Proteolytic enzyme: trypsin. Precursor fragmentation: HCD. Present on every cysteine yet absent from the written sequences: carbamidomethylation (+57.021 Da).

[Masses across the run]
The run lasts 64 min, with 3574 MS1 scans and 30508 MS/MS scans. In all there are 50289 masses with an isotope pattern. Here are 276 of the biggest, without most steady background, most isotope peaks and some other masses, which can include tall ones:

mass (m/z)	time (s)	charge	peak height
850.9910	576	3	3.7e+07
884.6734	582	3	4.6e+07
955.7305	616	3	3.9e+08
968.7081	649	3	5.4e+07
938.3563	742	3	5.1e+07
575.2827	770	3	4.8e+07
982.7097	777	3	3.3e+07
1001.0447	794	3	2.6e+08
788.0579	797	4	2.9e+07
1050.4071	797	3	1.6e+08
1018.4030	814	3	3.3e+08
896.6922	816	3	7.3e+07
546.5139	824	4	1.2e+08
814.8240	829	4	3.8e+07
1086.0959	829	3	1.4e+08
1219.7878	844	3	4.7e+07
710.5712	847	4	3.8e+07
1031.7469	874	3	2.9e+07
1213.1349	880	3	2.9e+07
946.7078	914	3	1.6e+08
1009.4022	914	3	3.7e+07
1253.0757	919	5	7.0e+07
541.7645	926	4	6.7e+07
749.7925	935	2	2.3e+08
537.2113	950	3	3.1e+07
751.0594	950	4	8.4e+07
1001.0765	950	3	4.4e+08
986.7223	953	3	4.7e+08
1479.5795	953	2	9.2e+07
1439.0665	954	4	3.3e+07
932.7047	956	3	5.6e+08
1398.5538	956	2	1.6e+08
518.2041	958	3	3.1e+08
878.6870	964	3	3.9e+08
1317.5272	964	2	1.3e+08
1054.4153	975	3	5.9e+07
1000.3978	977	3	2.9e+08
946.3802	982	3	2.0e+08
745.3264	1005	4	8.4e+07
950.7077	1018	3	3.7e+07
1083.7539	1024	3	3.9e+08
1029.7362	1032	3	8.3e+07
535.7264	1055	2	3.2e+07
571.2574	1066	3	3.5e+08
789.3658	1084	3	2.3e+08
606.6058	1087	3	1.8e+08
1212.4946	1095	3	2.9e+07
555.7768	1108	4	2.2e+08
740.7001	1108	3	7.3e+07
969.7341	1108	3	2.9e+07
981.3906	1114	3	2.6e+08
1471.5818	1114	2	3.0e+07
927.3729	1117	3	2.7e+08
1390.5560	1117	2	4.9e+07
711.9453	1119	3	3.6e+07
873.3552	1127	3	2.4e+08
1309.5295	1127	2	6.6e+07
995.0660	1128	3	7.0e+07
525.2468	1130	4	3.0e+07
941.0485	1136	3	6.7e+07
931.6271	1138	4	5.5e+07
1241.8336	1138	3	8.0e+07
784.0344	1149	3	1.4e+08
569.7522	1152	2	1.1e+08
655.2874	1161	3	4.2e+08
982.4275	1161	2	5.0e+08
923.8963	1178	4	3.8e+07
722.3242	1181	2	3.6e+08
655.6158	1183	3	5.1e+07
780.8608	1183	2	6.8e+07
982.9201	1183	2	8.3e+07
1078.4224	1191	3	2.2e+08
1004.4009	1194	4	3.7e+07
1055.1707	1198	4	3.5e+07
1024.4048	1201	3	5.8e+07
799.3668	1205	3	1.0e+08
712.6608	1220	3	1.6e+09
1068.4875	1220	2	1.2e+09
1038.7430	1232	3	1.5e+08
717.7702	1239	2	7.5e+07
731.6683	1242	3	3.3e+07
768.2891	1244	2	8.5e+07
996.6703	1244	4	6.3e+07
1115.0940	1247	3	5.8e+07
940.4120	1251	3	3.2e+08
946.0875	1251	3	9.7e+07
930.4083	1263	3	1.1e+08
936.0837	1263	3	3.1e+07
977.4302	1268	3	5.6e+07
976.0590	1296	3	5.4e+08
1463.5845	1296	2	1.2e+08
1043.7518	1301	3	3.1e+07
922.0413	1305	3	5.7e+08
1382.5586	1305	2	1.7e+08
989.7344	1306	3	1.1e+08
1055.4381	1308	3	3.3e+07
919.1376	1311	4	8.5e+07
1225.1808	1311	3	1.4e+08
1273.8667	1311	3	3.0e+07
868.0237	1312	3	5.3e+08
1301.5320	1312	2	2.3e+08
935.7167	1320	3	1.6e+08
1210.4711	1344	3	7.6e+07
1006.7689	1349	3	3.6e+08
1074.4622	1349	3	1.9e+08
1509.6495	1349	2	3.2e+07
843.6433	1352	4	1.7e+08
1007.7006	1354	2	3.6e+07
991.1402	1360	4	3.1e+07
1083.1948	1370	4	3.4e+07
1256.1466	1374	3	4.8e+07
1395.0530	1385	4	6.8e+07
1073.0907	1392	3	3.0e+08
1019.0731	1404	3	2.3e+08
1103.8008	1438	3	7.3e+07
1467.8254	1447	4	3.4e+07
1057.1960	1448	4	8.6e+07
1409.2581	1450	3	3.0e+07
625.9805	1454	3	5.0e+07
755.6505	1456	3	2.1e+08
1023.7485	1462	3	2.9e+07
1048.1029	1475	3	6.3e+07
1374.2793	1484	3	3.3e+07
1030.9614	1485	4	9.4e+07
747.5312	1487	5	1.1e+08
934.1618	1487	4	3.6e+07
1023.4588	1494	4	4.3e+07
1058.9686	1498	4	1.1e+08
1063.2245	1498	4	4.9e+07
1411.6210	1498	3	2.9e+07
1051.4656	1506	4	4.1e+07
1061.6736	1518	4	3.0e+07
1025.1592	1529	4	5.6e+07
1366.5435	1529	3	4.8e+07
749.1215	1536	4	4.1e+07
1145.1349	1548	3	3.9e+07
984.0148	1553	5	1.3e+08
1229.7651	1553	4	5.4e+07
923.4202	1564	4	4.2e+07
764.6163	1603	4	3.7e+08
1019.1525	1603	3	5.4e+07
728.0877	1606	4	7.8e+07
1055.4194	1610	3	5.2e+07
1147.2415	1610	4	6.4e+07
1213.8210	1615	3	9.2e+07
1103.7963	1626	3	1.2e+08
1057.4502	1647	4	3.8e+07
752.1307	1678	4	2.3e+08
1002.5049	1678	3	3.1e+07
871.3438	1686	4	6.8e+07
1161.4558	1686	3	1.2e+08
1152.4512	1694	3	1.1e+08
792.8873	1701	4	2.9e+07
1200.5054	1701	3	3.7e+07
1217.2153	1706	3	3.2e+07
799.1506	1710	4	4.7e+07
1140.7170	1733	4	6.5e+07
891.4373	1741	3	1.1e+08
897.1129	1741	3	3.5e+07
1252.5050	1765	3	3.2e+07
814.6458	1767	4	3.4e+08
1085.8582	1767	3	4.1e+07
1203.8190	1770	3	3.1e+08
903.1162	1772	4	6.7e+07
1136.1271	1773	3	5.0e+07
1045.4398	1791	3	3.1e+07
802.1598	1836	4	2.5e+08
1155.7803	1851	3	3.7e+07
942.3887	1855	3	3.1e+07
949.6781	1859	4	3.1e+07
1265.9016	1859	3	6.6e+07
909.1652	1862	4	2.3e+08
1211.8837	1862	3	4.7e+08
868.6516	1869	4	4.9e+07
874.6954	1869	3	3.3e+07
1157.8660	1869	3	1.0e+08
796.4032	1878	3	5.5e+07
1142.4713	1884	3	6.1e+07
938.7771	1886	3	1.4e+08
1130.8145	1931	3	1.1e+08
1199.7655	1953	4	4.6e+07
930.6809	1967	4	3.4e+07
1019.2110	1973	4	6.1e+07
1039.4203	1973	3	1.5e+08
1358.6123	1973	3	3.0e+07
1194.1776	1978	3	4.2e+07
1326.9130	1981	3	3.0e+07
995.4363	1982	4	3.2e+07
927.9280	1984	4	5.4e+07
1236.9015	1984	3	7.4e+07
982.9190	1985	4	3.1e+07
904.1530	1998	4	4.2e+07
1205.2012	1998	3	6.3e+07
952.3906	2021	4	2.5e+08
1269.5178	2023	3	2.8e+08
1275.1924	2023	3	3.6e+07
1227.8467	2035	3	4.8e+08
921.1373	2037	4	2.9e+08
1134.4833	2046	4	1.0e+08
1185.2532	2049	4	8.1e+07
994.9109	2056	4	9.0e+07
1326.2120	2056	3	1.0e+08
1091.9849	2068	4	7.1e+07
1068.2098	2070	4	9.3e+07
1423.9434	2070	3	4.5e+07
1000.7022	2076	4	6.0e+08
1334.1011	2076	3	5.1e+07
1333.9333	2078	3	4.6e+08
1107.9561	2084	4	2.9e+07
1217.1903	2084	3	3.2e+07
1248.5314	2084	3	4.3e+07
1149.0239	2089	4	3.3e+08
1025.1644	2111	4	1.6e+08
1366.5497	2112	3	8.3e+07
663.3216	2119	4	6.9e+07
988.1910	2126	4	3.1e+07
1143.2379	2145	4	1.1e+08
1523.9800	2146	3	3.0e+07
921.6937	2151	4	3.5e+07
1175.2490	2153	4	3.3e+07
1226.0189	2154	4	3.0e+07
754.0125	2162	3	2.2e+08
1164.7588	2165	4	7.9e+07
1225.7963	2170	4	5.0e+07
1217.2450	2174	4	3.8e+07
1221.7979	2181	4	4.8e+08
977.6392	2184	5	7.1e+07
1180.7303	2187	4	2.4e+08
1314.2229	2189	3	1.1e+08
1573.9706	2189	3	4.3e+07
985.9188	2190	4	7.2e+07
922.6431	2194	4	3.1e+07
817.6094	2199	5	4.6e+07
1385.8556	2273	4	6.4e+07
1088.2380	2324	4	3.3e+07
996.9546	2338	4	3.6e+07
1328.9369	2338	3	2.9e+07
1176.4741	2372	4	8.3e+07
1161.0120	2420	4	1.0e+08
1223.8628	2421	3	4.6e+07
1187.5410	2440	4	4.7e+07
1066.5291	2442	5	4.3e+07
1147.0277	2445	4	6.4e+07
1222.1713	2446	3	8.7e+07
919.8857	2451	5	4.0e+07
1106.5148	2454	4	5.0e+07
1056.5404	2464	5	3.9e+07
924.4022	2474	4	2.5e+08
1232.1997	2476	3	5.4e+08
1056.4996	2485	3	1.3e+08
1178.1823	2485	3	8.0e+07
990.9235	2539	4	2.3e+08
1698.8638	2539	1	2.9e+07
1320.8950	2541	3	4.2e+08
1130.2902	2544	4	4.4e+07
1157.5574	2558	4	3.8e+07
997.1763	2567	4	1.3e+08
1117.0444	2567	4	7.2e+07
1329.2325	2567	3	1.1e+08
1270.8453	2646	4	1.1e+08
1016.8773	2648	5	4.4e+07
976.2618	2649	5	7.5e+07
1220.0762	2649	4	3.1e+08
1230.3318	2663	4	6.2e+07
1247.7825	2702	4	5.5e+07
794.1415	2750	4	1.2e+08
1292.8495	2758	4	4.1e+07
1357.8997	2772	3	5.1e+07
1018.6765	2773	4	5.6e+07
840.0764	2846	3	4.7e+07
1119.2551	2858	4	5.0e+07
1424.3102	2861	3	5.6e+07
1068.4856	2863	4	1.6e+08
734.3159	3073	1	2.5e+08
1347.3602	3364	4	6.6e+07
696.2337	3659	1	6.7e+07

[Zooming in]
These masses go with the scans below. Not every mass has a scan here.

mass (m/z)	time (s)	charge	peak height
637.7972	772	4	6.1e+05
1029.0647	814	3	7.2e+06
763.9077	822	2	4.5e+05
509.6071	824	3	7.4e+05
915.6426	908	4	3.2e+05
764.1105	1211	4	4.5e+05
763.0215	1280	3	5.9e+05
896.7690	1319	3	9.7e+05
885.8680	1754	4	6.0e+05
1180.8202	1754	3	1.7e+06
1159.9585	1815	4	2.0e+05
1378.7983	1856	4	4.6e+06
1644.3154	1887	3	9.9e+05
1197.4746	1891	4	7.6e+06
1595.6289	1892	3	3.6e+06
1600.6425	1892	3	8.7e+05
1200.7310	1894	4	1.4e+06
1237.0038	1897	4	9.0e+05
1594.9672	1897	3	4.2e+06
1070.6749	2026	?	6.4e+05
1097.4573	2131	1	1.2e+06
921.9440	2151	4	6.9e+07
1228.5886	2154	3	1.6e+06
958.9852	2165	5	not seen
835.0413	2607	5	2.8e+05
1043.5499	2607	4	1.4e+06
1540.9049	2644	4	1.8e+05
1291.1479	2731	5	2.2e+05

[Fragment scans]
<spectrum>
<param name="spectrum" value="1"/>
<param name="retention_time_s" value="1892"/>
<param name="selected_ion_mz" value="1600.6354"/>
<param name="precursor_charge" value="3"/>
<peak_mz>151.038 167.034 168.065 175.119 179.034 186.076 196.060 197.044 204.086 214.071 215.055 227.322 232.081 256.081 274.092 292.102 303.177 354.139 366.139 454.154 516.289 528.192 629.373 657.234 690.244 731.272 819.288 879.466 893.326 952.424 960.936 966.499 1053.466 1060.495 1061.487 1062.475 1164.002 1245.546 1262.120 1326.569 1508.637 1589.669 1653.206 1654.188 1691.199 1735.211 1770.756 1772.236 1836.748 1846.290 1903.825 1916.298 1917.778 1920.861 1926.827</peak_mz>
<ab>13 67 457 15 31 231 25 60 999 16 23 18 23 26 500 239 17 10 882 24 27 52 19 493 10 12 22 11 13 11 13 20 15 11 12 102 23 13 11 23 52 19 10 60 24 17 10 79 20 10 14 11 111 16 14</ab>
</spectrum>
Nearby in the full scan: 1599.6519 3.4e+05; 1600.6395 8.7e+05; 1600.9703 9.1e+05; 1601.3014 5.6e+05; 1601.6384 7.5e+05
Plausible peptides:
#1 QNQCFYNSSYLNVQR plus an N-glycan near 2879 Da; its composition is open (confidence 90%)
Fragment annotation: 204.086 = HexNAc; 366.139 = HexHexNAc; 274.092 = NeuAc-H2O; 657.234 = HexHexNAcNeuAc; 168.065 = HexNAc-2H2O; 292.102 = NeuAc; 186.076 = HexNAc-H2O; 1062.475 = Y1^2; 528.192 = Hex2HexNAc; 516.289 = y4; 966.499 = y8; 629.373 = y5; 303.177 = y2; 1920.861 = Y0; 175.119 = y1; 960.936 = Y0^2; 879.466 = y7; 354.139 = b3-NH3

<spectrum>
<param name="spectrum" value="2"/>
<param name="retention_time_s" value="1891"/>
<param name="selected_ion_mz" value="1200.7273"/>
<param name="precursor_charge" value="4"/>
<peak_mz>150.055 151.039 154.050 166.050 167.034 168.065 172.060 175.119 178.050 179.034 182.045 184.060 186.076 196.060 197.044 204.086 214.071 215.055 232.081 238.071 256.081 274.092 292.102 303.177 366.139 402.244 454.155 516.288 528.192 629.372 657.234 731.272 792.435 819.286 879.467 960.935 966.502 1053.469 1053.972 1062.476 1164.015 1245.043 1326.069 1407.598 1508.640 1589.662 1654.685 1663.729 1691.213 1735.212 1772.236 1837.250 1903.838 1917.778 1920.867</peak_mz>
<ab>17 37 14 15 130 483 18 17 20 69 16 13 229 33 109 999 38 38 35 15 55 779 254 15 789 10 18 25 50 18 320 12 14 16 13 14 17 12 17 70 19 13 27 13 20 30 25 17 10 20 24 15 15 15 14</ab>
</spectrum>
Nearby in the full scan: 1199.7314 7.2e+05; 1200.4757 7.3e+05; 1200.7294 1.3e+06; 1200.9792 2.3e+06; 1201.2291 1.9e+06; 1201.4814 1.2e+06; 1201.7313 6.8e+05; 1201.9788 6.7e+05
Plausible peptides:
#1 QNQCFYNSSYLNVQR with an N-glycan of about 2879 Da, composition not settled (confidence 90%)
Fragment annotation: 204.086 = HexNAc; 366.139 = HexHexNAc; 274.092 = NeuAc-H2O; 168.065 = HexNAc-2H2O; 657.234 = HexHexNAcNeuAc; 292.102 = NeuAc; 186.076 = HexNAc-H2O; 1062.476 = Y1^2; 528.192 = Hex2HexNAc; 1326.069 = Y4^2; 516.288 = y4; 1164.015 = Y2^2; 629.372 = y5; 175.119 = y1; 966.502 = y8; 303.177 = y2; 792.435 = y6; 960.935 = Y0^2; 1920.867 = Y0; 1245.043 = Y3^2; 879.467 = y7; 402.244 = y3

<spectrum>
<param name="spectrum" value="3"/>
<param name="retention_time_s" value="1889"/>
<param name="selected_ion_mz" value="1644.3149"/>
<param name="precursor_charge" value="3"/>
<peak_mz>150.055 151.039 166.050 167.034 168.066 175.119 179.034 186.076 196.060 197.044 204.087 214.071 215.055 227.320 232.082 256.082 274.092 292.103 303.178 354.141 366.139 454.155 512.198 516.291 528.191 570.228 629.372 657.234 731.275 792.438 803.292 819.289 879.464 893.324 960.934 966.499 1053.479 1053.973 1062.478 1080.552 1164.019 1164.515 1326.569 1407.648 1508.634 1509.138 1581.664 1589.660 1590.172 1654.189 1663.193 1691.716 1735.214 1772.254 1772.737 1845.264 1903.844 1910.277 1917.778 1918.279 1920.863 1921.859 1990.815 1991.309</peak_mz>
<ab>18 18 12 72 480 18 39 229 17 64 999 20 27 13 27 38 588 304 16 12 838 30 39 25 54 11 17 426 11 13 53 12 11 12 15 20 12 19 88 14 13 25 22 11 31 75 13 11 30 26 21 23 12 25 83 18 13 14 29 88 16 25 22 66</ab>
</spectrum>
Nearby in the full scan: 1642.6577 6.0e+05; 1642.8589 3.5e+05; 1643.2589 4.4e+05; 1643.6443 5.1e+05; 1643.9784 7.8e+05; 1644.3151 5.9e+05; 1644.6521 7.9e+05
Plausible peptides:
#1 QNQCFYNSSYLNVQR carrying about 3010 Da of N-glycan of unsettled composition (confidence 90%)
Fragment annotation: 204.087 = HexNAc; 366.139 = HexHexNAc; 168.066 = HexNAc-2H2O; 186.076 = HexNAc-H2O; 1062.478 = Y1^2; 528.191 = Hex2HexNAc; 512.198 = HexHexNAcFuc; 1164.515 = Y2^2 iso1; 516.291 = y4; 1921.859 = Y0 iso1; 966.499 = y8; 175.119 = y1; 629.372 = y5; 303.178 = y2; 1920.863 = Y0; 960.934 = Y0^2; 1080.552 = y9; 792.438 = y6; 1164.019 = Y2^2; 354.141 = b3-NH3; 879.464 = y7

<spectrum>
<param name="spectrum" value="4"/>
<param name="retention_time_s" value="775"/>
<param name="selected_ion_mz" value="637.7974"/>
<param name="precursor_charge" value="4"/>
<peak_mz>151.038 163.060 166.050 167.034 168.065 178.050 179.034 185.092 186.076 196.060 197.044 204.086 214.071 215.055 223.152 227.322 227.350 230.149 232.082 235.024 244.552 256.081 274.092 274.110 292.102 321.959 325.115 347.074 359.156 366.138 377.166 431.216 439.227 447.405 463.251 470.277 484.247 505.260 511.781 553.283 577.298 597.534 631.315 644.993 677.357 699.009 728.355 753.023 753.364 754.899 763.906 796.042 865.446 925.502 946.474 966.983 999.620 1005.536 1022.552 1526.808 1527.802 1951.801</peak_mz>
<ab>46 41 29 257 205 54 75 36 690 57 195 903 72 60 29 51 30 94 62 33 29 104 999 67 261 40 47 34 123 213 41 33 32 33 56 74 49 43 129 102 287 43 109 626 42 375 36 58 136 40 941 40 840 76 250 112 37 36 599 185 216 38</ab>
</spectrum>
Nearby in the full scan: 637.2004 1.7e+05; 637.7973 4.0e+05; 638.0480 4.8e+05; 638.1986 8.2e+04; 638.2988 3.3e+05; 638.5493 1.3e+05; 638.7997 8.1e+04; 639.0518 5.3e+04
Plausible peptides: unidentified

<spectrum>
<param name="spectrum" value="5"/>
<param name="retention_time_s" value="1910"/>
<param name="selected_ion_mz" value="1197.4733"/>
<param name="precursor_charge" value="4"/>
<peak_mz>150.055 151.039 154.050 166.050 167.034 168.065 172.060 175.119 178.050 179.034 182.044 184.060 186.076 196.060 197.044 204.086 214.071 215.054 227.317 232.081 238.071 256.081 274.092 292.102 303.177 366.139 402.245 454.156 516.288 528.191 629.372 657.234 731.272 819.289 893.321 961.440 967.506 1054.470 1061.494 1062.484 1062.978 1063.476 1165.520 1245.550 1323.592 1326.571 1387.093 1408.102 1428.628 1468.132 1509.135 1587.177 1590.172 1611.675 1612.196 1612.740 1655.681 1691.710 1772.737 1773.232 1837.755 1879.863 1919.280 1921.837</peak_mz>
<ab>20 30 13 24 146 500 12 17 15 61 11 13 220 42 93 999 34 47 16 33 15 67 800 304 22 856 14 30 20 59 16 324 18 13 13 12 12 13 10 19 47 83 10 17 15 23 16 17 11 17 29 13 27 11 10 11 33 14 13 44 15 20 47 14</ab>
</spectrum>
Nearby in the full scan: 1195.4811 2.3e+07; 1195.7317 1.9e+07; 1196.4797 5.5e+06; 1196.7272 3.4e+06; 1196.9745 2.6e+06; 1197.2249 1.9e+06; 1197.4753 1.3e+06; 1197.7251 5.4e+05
Plausible peptides: no confident match

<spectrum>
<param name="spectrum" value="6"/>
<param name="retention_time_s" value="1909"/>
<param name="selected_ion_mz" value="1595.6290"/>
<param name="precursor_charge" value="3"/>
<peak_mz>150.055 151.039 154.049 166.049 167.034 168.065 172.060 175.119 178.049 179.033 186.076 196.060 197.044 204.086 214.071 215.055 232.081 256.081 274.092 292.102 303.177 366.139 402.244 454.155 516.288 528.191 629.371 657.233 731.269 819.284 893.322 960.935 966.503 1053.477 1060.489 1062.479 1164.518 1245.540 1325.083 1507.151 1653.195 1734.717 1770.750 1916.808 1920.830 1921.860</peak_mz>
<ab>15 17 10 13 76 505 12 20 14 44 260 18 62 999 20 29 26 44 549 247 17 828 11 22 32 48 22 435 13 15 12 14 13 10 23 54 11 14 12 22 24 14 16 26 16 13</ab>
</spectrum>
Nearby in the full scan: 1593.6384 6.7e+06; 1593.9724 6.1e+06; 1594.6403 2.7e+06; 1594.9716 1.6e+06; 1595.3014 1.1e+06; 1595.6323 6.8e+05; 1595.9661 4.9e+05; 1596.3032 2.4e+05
Plausible peptides:
#1 QNQCFYNSSYLNVQR plus an N-glycan near 2864 Da; its composition is open (confidence 90%)
Fragment annotation: 204.086 = HexNAc; 366.139 = HexHexNAc; 168.065 = HexNAc-2H2O; 186.076 = HexNAc-H2O; 1062.479 = Y1^2; 528.191 = Hex2HexNAc; 516.288 = y4; 629.371 = y5; 175.119 = y1; 303.177 = y2; 960.935 = Y0^2; 966.503 = y8; 402.244 = y3

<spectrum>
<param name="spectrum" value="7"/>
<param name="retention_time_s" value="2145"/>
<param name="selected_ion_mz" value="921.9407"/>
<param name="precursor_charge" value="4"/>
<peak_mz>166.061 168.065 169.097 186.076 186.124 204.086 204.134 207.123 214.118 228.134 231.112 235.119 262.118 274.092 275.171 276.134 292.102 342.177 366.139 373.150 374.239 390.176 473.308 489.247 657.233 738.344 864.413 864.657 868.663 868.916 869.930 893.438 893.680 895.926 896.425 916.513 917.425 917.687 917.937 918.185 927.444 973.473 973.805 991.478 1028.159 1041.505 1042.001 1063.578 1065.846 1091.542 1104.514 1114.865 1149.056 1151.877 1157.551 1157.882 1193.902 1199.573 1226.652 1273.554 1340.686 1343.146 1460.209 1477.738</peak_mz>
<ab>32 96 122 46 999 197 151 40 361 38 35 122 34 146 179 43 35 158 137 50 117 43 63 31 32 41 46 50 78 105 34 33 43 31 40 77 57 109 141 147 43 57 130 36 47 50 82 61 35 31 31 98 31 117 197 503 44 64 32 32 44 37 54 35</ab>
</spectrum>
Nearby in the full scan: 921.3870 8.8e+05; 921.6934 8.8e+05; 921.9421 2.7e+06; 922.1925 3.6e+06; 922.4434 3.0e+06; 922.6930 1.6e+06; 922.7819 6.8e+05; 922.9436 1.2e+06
Plausible peptides:
#1 NVQFNYPHTSVTDVTQN(+0.98)NFHNYFGGSEIVVAGK (confidence 80%)
#2 NVQFNYPHTSVTDVTQNN(+0.98)FHNYFGGSEIVVAGK (confidence 15%)
Fragment annotation under the best match: 186.124 = a2; 1157.882 = y31^3; 214.118 = b2; 275.171 = y3; 342.177 = b3; 204.134 = y2; 918.185 = prec-NH3^4 iso2; 917.937 = prec-NH3^4 iso1; 973.805 = y27^3; 235.119 = internal PH; 374.239 = y4; 917.687 = prec-NH3^4; 868.916 = y31^4 iso1; 1042.001 = y19^2; 868.663 = y31^4; 916.513 = y10; 1199.573 = y22^2; 473.308 = y5; 1063.578 = y11; 917.425 = prec-H2O^4; 1460.209 = y27^2; 1028.159 = y28^3; 1340.686 = y13; 390.176 = internal QFN; 276.134 = internal QF; 927.444 = y17^2; 207.123 = internal PH-CO; 228.134 = internal VQ; 1343.146 = y25^2; 991.478 = y18^2; 1477.738 = y14; 869.930 = y16^2; 262.118 = internal FN; 1226.652 = y12; 1091.542 = y20^2; 489.247 = b4; 1104.514 = b19^2; 1149.056 = y21^2

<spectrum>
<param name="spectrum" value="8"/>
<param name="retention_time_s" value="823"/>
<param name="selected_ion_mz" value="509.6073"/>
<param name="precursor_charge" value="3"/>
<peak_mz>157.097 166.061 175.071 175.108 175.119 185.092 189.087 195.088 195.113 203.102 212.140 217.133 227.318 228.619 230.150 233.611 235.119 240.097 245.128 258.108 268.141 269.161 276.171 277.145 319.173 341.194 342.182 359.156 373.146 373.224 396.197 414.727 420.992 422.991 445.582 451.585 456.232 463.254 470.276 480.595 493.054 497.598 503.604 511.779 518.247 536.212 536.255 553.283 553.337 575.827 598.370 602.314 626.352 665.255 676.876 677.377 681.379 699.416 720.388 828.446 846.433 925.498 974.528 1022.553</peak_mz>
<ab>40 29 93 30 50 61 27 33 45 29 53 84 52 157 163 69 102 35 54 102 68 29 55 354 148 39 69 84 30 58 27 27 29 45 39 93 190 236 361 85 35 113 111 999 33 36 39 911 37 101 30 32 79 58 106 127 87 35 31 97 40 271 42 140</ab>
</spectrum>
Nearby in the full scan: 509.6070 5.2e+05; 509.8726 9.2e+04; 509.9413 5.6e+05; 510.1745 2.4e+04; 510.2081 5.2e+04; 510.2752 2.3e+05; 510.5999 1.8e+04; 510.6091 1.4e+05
Plausible peptides:
#1 SSTTKPPFKPHGSR (confidence 99%)
Fragment annotation: 511.779 = y9^2; 553.283 = y5; 470.276 = internal KPPF; 277.145 = y5^2; 925.498 = y8; 463.254 = y8^2; 456.232 = y4; 230.150 = internal TK; 228.619 = y4^2; 319.173 = y3; 1022.553 = y9; 677.377 = y12^2 iso1; 503.604 = prec-H2O^3; 676.876 = y12^2; 258.108 = b3-H2O; 235.119 = internal PH; 575.827 = y10^2; 828.446 = y7; 451.585 = y12^3; 175.071 = b2; 681.379 = y6; 480.595 = y13^3; 217.133 = internal PF-CO; 359.156 = b4-H2O; 626.352 = y11^2; 342.182 = internal PPF; 268.141 = y5-H2O^2; 185.092 = internal TT-H2O; 373.224 = internal PFK; 276.171 = internal FK; 245.128 = internal PF; 212.140 = internal TK-H2O; 175.119 = y1; 195.113 = internal PP; 974.528 = b9; 846.433 = b8; 341.194 = y6^2; 536.255 = y5-NH3; 195.088 = internal HG; 602.314 = b6; 720.388 = y13^2; 175.108 = internal TT-CO; 203.102 = internal TT; 189.087 = internal ST; 414.727 = y7^2

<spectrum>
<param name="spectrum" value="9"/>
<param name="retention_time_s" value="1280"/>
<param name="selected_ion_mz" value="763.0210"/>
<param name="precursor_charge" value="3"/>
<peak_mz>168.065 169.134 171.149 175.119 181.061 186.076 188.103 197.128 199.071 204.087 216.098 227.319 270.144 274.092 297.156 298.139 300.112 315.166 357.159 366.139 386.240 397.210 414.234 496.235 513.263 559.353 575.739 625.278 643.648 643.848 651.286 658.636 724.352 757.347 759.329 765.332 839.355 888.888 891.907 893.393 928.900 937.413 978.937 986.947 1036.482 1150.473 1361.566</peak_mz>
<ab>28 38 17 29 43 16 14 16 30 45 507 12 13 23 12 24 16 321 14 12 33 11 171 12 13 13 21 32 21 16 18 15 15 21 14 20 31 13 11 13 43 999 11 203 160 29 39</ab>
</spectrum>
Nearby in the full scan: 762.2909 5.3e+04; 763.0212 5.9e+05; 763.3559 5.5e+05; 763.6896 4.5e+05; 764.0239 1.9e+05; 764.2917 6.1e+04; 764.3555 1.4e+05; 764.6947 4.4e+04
Plausible peptides:
#1 SQVVPVCRPNPCQNGATCSR (confidence 99%)
Fragment annotation: 937.413 = y16^2; 216.098 = b2; 315.166 = b3; 986.947 = y17^2; 414.234 = b4; 1036.482 = y18^2; 928.900 = y16-NH3^2; 1361.566 = y12; 169.134 = internal VP-CO; 386.240 = a4; 839.355 = y14^2; 199.071 = b2-NH3; 1150.473 = y10; 175.119 = y1; 298.139 = b3-NH3; 575.739 = y10^2; 757.347 = prec-NH3^3; 765.332 = y7; 651.286 = y6; 197.128 = internal VP; 724.352 = internal PVCRPN; 188.103 = a2; 357.159 = internal PVC; 893.393 = y8; 888.888 = y15^2; 513.263 = internal PVCR; 297.156 = b3-H2O; 397.210 = b4-NH3

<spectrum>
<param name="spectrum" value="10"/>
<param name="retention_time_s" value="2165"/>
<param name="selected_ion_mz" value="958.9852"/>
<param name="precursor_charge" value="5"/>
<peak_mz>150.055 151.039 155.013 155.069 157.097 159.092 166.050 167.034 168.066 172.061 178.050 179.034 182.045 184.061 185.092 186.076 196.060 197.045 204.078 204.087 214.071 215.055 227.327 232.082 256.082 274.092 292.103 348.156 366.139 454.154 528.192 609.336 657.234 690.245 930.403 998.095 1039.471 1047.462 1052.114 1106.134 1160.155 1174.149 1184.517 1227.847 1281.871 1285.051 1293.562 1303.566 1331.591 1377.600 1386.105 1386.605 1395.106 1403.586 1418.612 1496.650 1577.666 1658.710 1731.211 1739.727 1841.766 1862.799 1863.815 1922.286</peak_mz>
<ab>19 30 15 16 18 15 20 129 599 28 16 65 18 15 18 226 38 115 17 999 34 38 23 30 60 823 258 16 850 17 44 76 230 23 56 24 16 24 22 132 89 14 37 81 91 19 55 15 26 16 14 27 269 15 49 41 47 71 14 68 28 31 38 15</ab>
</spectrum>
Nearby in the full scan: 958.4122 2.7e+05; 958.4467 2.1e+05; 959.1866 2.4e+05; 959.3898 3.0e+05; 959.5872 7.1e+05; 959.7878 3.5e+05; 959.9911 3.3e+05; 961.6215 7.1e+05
Plausible peptides:
#1 SPYYN(+2204.77)VSDEISFHCYDGYTLR (confidence 90%)
Fragment annotation: 204.087 = HexNAc; 366.139 = HexHexNAc; 274.092 = NeuAc-H2O; 168.066 = HexNAc-2H2O; 1395.106 = Y1^2; 292.103 = NeuAc; 657.234 = HexHexNAcNeuAc; 186.076 = HexNAc-H2O; 1106.134 = Y4^3; 1160.155 = Y5^3; 609.336 = y5; 1658.710 = Y4^2; 1739.727 = Y5^2; 930.403 = Y1^3; 1293.562 = Y0^2; 1418.612 = y11; 1577.666 = Y3^2; 528.192 = Hex2HexNAc; 1496.650 = Y2^2; 1184.517 = y9; 1331.591 = y10; 1047.462 = y8; 998.095 = Y2^3; 1052.114 = Y3^3; 157.097 = a2; 185.092 = b2; 348.156 = b3

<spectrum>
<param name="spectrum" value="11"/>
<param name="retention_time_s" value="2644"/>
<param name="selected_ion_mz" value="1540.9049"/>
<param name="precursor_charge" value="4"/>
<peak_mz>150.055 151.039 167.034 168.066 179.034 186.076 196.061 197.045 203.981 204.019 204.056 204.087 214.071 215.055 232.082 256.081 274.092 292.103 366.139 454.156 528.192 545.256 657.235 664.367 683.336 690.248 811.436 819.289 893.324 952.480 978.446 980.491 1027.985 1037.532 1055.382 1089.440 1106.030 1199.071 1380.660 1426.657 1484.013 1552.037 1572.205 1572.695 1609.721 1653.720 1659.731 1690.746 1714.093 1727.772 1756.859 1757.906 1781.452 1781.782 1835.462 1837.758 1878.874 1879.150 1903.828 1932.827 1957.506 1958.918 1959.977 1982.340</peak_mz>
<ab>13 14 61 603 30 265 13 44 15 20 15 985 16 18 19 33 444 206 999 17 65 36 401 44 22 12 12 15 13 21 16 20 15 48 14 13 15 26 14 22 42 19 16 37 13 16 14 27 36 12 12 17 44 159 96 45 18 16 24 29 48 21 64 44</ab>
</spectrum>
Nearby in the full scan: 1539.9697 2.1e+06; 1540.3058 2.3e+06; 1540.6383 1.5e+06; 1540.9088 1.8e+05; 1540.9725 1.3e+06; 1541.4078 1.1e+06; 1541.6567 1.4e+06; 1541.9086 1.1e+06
Plausible peptides:
#1 GDSGGPLVCMDANN(+1913.68)VTYVWGVVSWGENCGKPEFPGVYTK (confidence 90%)
Fragment annotation: 366.139 = HexHexNAc; 204.087 = HexNAc; 168.066 = HexNAc-2H2O; 274.092 = NeuAc-H2O; 657.235 = HexHexNAcNeuAc; 186.076 = HexNAc-H2O; 292.103 = NeuAc; 528.192 = Hex2HexNAc; 1037.532 = y9; 664.367 = y6; 1484.013 = Y1^3; 1199.071 = y21^2; 683.336 = b8; 978.446 = y17^2; 1027.985 = y18^2; 1106.030 = y20^2; 1380.660 = y24^2; 1659.731 = Y4^3; 1089.440 = b11; 811.436 = y7

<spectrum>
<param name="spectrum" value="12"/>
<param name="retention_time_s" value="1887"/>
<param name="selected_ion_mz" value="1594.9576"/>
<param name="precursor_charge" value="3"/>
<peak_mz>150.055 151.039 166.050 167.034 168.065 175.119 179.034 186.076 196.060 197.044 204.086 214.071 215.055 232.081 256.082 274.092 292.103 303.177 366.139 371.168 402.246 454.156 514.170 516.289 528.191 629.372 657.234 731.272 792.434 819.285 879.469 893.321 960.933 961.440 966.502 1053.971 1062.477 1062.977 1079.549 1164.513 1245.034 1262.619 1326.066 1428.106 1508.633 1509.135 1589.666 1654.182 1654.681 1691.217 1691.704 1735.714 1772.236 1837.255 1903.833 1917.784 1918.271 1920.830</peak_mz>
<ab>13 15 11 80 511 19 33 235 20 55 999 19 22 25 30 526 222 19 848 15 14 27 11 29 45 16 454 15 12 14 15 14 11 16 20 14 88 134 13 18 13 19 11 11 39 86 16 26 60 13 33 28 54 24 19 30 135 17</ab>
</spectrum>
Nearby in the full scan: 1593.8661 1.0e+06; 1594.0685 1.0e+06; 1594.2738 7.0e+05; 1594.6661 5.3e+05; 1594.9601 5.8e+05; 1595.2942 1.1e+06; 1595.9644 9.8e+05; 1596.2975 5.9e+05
Plausible peptides: no peptide assigned

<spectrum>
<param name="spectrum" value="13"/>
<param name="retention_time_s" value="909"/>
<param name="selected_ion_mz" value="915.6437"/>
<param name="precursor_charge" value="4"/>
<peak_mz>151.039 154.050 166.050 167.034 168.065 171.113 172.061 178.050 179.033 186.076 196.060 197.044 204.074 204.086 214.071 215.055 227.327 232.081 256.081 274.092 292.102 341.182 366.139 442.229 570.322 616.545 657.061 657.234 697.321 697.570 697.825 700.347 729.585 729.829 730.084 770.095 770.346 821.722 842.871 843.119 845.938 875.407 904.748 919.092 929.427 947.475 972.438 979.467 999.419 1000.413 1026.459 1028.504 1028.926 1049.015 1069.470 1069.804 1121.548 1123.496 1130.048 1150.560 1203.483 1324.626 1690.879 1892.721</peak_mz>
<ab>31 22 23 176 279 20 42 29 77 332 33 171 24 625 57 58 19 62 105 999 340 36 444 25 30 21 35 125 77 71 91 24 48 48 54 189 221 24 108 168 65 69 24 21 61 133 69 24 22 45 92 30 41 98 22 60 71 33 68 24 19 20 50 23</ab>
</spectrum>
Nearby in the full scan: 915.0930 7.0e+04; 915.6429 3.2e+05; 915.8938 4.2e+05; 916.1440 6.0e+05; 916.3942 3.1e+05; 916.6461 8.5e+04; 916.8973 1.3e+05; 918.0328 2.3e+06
Plausible peptides: unassigned

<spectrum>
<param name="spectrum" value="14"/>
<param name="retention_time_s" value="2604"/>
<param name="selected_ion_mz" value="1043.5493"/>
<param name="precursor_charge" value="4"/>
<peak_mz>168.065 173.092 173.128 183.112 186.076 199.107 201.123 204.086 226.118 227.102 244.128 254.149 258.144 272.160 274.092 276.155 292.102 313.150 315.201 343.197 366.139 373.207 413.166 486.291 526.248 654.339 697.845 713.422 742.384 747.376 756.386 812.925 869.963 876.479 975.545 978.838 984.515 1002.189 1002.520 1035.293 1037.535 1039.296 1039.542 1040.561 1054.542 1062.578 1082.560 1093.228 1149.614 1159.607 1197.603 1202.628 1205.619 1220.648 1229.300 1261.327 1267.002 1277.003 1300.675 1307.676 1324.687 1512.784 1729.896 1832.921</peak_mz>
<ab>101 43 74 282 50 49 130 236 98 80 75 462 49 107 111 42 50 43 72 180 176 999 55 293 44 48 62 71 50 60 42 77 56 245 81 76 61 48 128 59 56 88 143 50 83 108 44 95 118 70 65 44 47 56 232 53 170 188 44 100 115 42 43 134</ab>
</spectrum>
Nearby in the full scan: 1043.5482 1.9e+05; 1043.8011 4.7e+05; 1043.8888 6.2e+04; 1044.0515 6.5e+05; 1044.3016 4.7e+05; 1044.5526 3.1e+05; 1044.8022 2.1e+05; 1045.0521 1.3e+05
Plausible peptides:
#1 VTAAPQSVCALRAVDQSVLLMKPDAELSASSVYNLLPEK (confidence 90%)
Fragment annotation: 373.207 = y3; 254.149 = b3-H2O; 486.291 = y4; 183.112 = b2-H2O; 876.479 = y7; 1229.300 = b35^3; 1277.003 = y35^3; 343.197 = b4; 1267.002 = b36^3; 1039.542 = prec-NH3^4 iso1; 1832.921 = y17; 201.123 = b2; 1149.614 = y10; 1062.578 = y9; 272.160 = b3; 1307.676 = y12; 226.118 = internal PQ; 1039.296 = prec-NH3^4; 975.545 = y8; 227.102 = internal PE; 244.128 = internal TAA; 173.128 = a2; 315.201 = a4; 713.422 = y6; 1159.607 = y21^2; 984.515 = b28^3; 1220.648 = y11; 1037.535 = y19-H2O^2; 413.166 = internal PDAE; 1040.561 = b20^2; 199.107 = internal PE-CO; 258.144 = y2-H2O; 654.339 = y12^2; 1202.628 = y11-H2O; 1300.675 = y36^3; 526.248 = internal PDAEL; 173.092 = internal TA; 313.150 = internal PQS; 1729.896 = b33^2; 276.155 = y2

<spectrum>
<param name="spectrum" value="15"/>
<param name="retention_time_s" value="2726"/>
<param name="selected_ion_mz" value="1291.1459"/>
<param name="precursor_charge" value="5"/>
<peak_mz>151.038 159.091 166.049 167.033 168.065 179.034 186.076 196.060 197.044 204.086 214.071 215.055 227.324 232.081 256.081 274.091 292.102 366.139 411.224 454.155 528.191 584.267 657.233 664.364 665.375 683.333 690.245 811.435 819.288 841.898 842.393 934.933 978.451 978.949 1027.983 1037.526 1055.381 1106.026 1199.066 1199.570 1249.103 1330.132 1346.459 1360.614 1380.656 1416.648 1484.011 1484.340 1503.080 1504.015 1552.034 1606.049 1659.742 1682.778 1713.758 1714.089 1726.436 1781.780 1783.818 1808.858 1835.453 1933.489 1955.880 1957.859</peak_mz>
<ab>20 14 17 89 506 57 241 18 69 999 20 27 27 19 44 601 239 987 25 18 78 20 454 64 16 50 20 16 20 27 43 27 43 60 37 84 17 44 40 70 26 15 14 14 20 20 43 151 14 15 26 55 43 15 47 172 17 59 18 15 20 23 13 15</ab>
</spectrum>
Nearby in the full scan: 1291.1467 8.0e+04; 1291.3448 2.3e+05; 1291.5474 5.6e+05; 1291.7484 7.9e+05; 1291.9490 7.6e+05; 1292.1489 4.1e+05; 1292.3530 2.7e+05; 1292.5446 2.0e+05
Plausible peptides:
#1 GDSGGPLVCMDANN(+2204.77)VTYVWGVVSWGENCGKPEFPGVYTK (confidence 90%)
Fragment annotation: 204.086 = HexNAc; 366.139 = HexHexNAc; 274.091 = NeuAc-H2O; 168.065 = HexNAc-2H2O; 657.233 = HexHexNAcNeuAc; 186.076 = HexNAc-H2O; 292.102 = NeuAc; 1714.089 = Y5^3 iso1; 1484.340 = Y1^3 iso1; 1037.526 = y9; 528.191 = Hex2HexNAc; 1199.570 = y21^2 iso1; 664.364 = y6; 978.949 = y17^2 iso1; 683.333 = b8; 1713.758 = Y5^3; 1106.026 = y20^2; 978.451 = y17^2; 842.393 = y15^2 iso1; 1659.742 = Y4^3; 1484.011 = Y1^3; 1199.066 = y21^2; 1027.983 = y18^2; 841.898 = y15^2; 934.933 = y16^2; 411.224 = y3; 1380.656 = y24^2; 584.267 = b7; 811.435 = y7; 1330.132 = y23^2; 1682.778 = y15; 159.091 = imm(W); 1955.880 = y17

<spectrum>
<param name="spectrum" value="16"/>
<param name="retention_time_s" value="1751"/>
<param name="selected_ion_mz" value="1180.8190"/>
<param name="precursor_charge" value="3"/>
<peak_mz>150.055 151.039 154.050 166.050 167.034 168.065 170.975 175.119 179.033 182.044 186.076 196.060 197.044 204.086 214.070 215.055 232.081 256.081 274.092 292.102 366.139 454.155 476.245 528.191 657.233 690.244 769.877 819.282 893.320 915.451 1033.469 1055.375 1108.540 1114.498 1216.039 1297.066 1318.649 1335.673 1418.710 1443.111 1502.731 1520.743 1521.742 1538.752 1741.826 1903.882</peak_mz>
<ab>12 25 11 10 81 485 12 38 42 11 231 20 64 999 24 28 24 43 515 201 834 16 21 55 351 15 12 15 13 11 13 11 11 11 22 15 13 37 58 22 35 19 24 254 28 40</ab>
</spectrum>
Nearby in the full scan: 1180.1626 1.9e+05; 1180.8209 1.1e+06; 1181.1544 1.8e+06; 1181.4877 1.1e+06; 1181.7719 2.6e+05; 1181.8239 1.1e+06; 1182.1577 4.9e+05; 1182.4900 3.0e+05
Plausible peptides:
#1 N(+2204.77)LTTSLTESVDR (confidence 90%)
Fragment annotation: 204.086 = HexNAc; 366.139 = HexHexNAc; 274.092 = NeuAc-H2O; 168.065 = HexNAc-2H2O; 657.233 = HexHexNAcNeuAc; 1538.752 = Y1; 186.076 = HexNAc-H2O; 292.102 = NeuAc; 528.191 = Hex2HexNAc; 1903.882 = Y3; 175.119 = y1; 1335.673 = Y0; 1741.826 = Y2; 476.245 = y4; 1033.469 = Y4^2; 769.877 = Y1^2; 1114.498 = Y5^2; 1108.540 = y10

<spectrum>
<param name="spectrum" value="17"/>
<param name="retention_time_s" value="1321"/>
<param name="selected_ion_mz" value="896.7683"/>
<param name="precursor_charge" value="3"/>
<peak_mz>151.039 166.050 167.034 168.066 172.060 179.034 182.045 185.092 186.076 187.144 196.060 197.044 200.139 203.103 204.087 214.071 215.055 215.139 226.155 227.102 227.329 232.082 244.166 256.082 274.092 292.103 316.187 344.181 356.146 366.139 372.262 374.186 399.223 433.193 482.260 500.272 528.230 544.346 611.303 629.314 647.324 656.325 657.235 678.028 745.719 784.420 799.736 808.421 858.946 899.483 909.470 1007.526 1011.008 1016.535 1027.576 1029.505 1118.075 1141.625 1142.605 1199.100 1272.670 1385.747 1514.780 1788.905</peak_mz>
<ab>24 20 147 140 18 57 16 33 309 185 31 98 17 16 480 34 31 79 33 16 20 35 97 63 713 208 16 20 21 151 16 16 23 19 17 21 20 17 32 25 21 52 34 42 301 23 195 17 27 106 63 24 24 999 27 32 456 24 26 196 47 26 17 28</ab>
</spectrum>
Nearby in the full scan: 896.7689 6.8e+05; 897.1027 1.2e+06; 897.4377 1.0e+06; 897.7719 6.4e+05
Plausible peptides:
#1 TITTTEIMNKPEETAKPK with O-linked sugar of composition HexNAc1Hex1NeuAc1 (+656.228 Da); the site is not settled (confidence 90%)
Fragment annotation: 1016.535 = Y0^2; 274.092 = NeuAc-H2O; 204.087 = HexNAc; 1118.075 = Y1^2; 186.076 = HexNAc-H2O; 745.719 = Y1^3; 292.103 = NeuAc; 187.144 = a2; 366.139 = HexHexNAc; 168.066 = HexNAc-2H2O; 899.483 = y8; 244.166 = y2; 215.139 = b2; 909.470 = y16^2; 656.325 = internal PEETAK; 1272.670 = y11; 678.028 = Y0^3; 657.235 = HexHexNAcNeuAc; 226.155 = y2-H2O; 185.092 = internal TT-H2O; 1788.905 = b16; 858.946 = y15^2; 1027.576 = y9; 1385.747 = y12; 629.314 = b6-H2O; 1141.625 = y10; 784.420 = y7-H2O; 399.223 = b4-H2O; 356.146 = internal PEE; 647.324 = b6; 500.272 = b5-H2O; 528.230 = internal PEETA; 344.181 = internal TEI; 433.193 = internal TTTE; 200.139 = internal AK; 808.421 = y14^2; 544.346 = y5; 1514.780 = y13; 203.103 = internal TT; 374.186 = internal MNK; 316.187 = b3; 227.102 = internal PE; 372.262 = y3

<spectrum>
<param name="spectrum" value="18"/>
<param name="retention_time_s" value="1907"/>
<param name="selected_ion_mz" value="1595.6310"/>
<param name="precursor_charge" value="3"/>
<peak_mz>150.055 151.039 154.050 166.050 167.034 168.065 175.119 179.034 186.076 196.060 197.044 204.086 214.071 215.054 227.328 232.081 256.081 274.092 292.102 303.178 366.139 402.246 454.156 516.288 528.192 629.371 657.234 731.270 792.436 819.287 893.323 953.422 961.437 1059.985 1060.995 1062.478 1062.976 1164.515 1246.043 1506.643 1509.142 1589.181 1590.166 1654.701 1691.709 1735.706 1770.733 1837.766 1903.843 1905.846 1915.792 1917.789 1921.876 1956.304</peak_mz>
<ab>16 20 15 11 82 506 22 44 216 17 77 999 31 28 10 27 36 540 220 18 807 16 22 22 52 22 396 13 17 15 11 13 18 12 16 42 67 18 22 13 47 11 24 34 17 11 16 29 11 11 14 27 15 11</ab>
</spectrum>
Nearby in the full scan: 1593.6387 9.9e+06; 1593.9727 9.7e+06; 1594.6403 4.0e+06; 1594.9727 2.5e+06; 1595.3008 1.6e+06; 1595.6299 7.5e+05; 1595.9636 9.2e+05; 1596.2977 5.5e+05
Plausible peptides: unknown

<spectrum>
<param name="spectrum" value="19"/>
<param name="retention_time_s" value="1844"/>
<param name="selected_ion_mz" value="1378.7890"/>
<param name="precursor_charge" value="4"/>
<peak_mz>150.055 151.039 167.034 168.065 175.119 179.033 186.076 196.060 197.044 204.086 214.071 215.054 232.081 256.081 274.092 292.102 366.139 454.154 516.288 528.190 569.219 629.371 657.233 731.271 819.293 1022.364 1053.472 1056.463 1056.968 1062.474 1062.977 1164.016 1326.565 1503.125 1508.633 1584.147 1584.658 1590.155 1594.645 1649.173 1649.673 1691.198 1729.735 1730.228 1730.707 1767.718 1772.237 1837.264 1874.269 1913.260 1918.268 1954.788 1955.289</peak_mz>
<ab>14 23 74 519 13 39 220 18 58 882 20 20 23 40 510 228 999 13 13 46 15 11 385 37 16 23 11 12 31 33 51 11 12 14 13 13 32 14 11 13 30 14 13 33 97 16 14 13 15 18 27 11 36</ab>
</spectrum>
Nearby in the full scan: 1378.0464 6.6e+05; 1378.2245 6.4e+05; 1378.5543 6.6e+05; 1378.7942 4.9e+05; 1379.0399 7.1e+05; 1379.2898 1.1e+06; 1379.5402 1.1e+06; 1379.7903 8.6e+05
Plausible peptides:
#1 QNQCFYNSSYLNVQR, glycosylated (about 3591 Da of glycan, composition uncertain) (confidence 90%)
Fragment annotation: 366.139 = HexHexNAc; 204.086 = HexNAc; 168.065 = HexNAc-2H2O; 274.092 = NeuAc-H2O; 657.233 = HexHexNAcNeuAc; 292.102 = NeuAc; 186.076 = HexNAc-H2O; 1062.977 = Y1^2 iso1; 528.190 = Hex2HexNAc; 1062.474 = Y1^2; 1729.735 = b14-NH3; 175.119 = y1; 516.288 = y4; 629.371 = y5; 1164.016 = Y2^2

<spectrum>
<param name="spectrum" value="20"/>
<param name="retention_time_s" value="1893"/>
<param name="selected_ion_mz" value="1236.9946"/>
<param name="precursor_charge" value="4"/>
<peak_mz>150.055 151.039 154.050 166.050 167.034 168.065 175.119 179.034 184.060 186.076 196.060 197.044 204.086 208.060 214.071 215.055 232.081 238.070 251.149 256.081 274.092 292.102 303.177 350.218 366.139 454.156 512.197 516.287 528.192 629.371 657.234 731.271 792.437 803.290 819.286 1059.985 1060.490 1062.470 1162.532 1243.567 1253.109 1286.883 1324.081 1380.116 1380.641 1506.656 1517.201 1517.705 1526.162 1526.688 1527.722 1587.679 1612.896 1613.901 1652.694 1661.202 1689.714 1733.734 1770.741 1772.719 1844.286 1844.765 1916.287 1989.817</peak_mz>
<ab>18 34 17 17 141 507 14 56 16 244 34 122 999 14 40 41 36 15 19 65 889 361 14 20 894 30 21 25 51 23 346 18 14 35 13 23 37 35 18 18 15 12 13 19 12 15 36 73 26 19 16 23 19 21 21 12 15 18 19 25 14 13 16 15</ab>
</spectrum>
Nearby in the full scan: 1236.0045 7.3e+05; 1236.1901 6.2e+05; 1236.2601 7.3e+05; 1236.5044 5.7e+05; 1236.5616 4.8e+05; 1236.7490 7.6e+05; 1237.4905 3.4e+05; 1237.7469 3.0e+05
Plausible peptides: no confident match

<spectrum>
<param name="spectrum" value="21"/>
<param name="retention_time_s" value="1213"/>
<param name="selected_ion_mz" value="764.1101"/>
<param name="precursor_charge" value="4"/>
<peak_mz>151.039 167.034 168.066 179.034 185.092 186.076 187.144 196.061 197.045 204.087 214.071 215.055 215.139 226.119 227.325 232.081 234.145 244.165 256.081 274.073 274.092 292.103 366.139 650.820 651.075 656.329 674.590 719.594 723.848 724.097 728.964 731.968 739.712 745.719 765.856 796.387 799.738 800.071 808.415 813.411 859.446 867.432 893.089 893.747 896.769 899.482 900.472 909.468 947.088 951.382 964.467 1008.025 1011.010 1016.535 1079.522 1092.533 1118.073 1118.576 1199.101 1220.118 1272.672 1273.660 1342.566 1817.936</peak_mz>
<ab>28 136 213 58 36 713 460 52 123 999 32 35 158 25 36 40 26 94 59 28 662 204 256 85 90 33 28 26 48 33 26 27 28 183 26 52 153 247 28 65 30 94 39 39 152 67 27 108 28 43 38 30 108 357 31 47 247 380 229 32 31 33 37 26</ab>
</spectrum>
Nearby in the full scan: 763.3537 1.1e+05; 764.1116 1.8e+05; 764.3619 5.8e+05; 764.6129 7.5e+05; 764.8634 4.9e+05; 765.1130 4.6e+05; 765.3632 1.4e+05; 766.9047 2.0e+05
Plausible peptides: not identified

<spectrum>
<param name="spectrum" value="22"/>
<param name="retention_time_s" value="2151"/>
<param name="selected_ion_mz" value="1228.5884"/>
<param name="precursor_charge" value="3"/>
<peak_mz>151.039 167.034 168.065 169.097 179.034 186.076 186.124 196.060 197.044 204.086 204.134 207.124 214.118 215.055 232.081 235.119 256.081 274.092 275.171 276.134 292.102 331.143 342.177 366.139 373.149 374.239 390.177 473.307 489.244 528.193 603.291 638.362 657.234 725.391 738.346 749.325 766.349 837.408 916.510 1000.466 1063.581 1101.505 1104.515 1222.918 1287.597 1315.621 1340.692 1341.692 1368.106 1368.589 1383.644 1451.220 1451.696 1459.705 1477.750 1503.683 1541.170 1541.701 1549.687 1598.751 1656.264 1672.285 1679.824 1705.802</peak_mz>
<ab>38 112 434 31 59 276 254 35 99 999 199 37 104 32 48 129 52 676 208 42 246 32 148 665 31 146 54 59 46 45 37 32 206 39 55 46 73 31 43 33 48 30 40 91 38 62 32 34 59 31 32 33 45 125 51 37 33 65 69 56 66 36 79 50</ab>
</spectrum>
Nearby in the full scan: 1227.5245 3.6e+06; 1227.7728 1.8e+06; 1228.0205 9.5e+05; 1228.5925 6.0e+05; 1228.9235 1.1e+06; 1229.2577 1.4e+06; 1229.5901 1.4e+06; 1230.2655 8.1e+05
Plausible peptides:
#1 NVQFNYPHTSVTDVTQNNFHNYFGGSEIVVAGK (confidence 99%)
Fragment annotation: 186.124 = a2; 275.171 = y3; 204.134 = y2; 342.177 = b3; 374.239 = y4; 1459.705 = y27^2; 214.118 = b2; 1222.918 = prec-NH3^3; 766.349 = b6; 1549.687 = b27^2; 473.307 = y5; 390.177 = internal QFN; 1477.750 = y14; 1063.581 = y11; 489.244 = b4; 749.325 = b6-NH3; 916.510 = y10; 1287.597 = b11; 603.291 = b5; 1503.683 = b13; 1341.692 = y13 iso1; 1541.170 = b27-NH3^2; 1000.466 = b8; 1340.692 = y13; 1101.505 = b9

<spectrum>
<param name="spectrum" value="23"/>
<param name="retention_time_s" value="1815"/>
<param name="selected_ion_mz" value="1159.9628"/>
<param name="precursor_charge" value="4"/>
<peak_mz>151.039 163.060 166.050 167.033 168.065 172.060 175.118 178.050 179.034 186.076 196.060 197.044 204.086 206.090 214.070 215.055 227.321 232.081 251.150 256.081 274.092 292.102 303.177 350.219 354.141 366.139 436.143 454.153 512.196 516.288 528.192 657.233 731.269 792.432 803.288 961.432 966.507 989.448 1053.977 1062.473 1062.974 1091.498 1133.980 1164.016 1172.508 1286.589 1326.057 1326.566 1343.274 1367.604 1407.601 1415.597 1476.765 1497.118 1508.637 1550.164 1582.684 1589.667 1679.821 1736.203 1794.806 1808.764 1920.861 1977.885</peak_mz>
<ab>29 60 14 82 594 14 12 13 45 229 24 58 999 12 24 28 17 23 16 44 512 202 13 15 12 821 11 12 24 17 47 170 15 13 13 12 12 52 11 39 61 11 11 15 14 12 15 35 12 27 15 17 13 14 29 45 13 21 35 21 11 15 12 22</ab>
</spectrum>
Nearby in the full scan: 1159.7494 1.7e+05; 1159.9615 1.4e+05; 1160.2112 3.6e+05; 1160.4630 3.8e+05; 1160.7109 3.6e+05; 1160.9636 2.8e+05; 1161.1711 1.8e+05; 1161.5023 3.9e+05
Plausible peptides:
#1 QNQCFYNSSYLNVQR with an N-glycan of composition HexNAc5Hex6Fuc1NeuAc2 (+2715.963 Da) (unlocalised) (confidence 90%)
Fragment annotation: 204.086 = HexNAc; 366.139 = HexHexNAc; 168.065 = HexNAc-2H2O; 274.092 = NeuAc-H2O; 186.076 = HexNAc-H2O; 292.102 = NeuAc; 657.233 = HexHexNAcNeuAc; 1062.974 = Y1^2 iso1; 528.192 = Hex2HexNAc; 1062.473 = Y1^2; 1326.566 = Y4^2 iso1; 512.196 = HexHexNAcFuc; 516.288 = y4; 1326.057 = Y4^2; 1164.016 = Y2^2; 303.177 = y2; 792.432 = y6; 1920.861 = Y0; 175.118 = y1; 966.507 = y8; 354.141 = b3-NH3

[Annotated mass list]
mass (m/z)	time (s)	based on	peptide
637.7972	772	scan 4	unknown
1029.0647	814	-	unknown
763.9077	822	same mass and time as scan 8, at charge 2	SSTTKPPFKPHGSR
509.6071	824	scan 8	SSTTKPPFKPHGSR
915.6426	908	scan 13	unknown
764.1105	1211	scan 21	unknown
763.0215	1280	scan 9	SQVVPVCRPNPCQNGATCSR
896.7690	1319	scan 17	TITTTEIMNKPEETAKPK and O-linked sugar of composition HexNAc1Hex1NeuAc1 (+656.228 Da), position not fixed by the fragments
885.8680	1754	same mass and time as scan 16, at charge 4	N(+2204.77)LTTSLTESVDR
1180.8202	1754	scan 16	N(+2204.77)LTTSLTESVDR
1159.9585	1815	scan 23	QNQCFYNSSYLNVQR, carrying an N-glycan of composition HexNAc5Hex6Fuc1NeuAc2 (+2715.963 Da) at an undetermined site
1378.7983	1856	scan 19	QNQCFYNSSYLNVQR plus an N-glycan near 3591 Da; its composition is open
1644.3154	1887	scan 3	QNQCFYNSSYLNVQR plus an N-glycan near 3010 Da; its composition is open
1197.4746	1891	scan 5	unknown
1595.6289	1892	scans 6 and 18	QNQCFYNSSYLNVQR carrying about 2864 Da of N-glycan of unsettled composition
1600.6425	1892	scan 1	QNQCFYNSSYLNVQR carrying about 2879 Da of N-glycan of unsettled composition
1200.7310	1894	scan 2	QNQCFYNSSYLNVQR carrying about 2879 Da of N-glycan of unsettled composition
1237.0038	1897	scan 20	unknown
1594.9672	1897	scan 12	unknown
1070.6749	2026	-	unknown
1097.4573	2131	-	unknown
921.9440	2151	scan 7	NVQFNYPHTSVTDVTQN(+0.98)NFHNYFGGSEIVVAGK (site uncertain)
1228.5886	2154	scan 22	NVQFNYPHTSVTDVTQNNFHNYFGGSEIVVAGK
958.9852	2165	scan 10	SPYYN(+2204.77)VSDEISFHCYDGYTLR
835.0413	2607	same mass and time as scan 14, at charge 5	VTAAPQSVCALRAVDQSVLLMKPDAELSASSVYNLLPEK
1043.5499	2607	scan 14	VTAAPQSVCALRAVDQSVLLMKPDAELSASSVYNLLPEK
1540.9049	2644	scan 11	GDSGGPLVCMDANN(+1913.68)VTYVWGVVSWGENCGKPEFPGVYTK
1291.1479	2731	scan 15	GDSGGPLVCMDANN(+2204.77)VTYVWGVVSWGENCGKPEFPGVYTK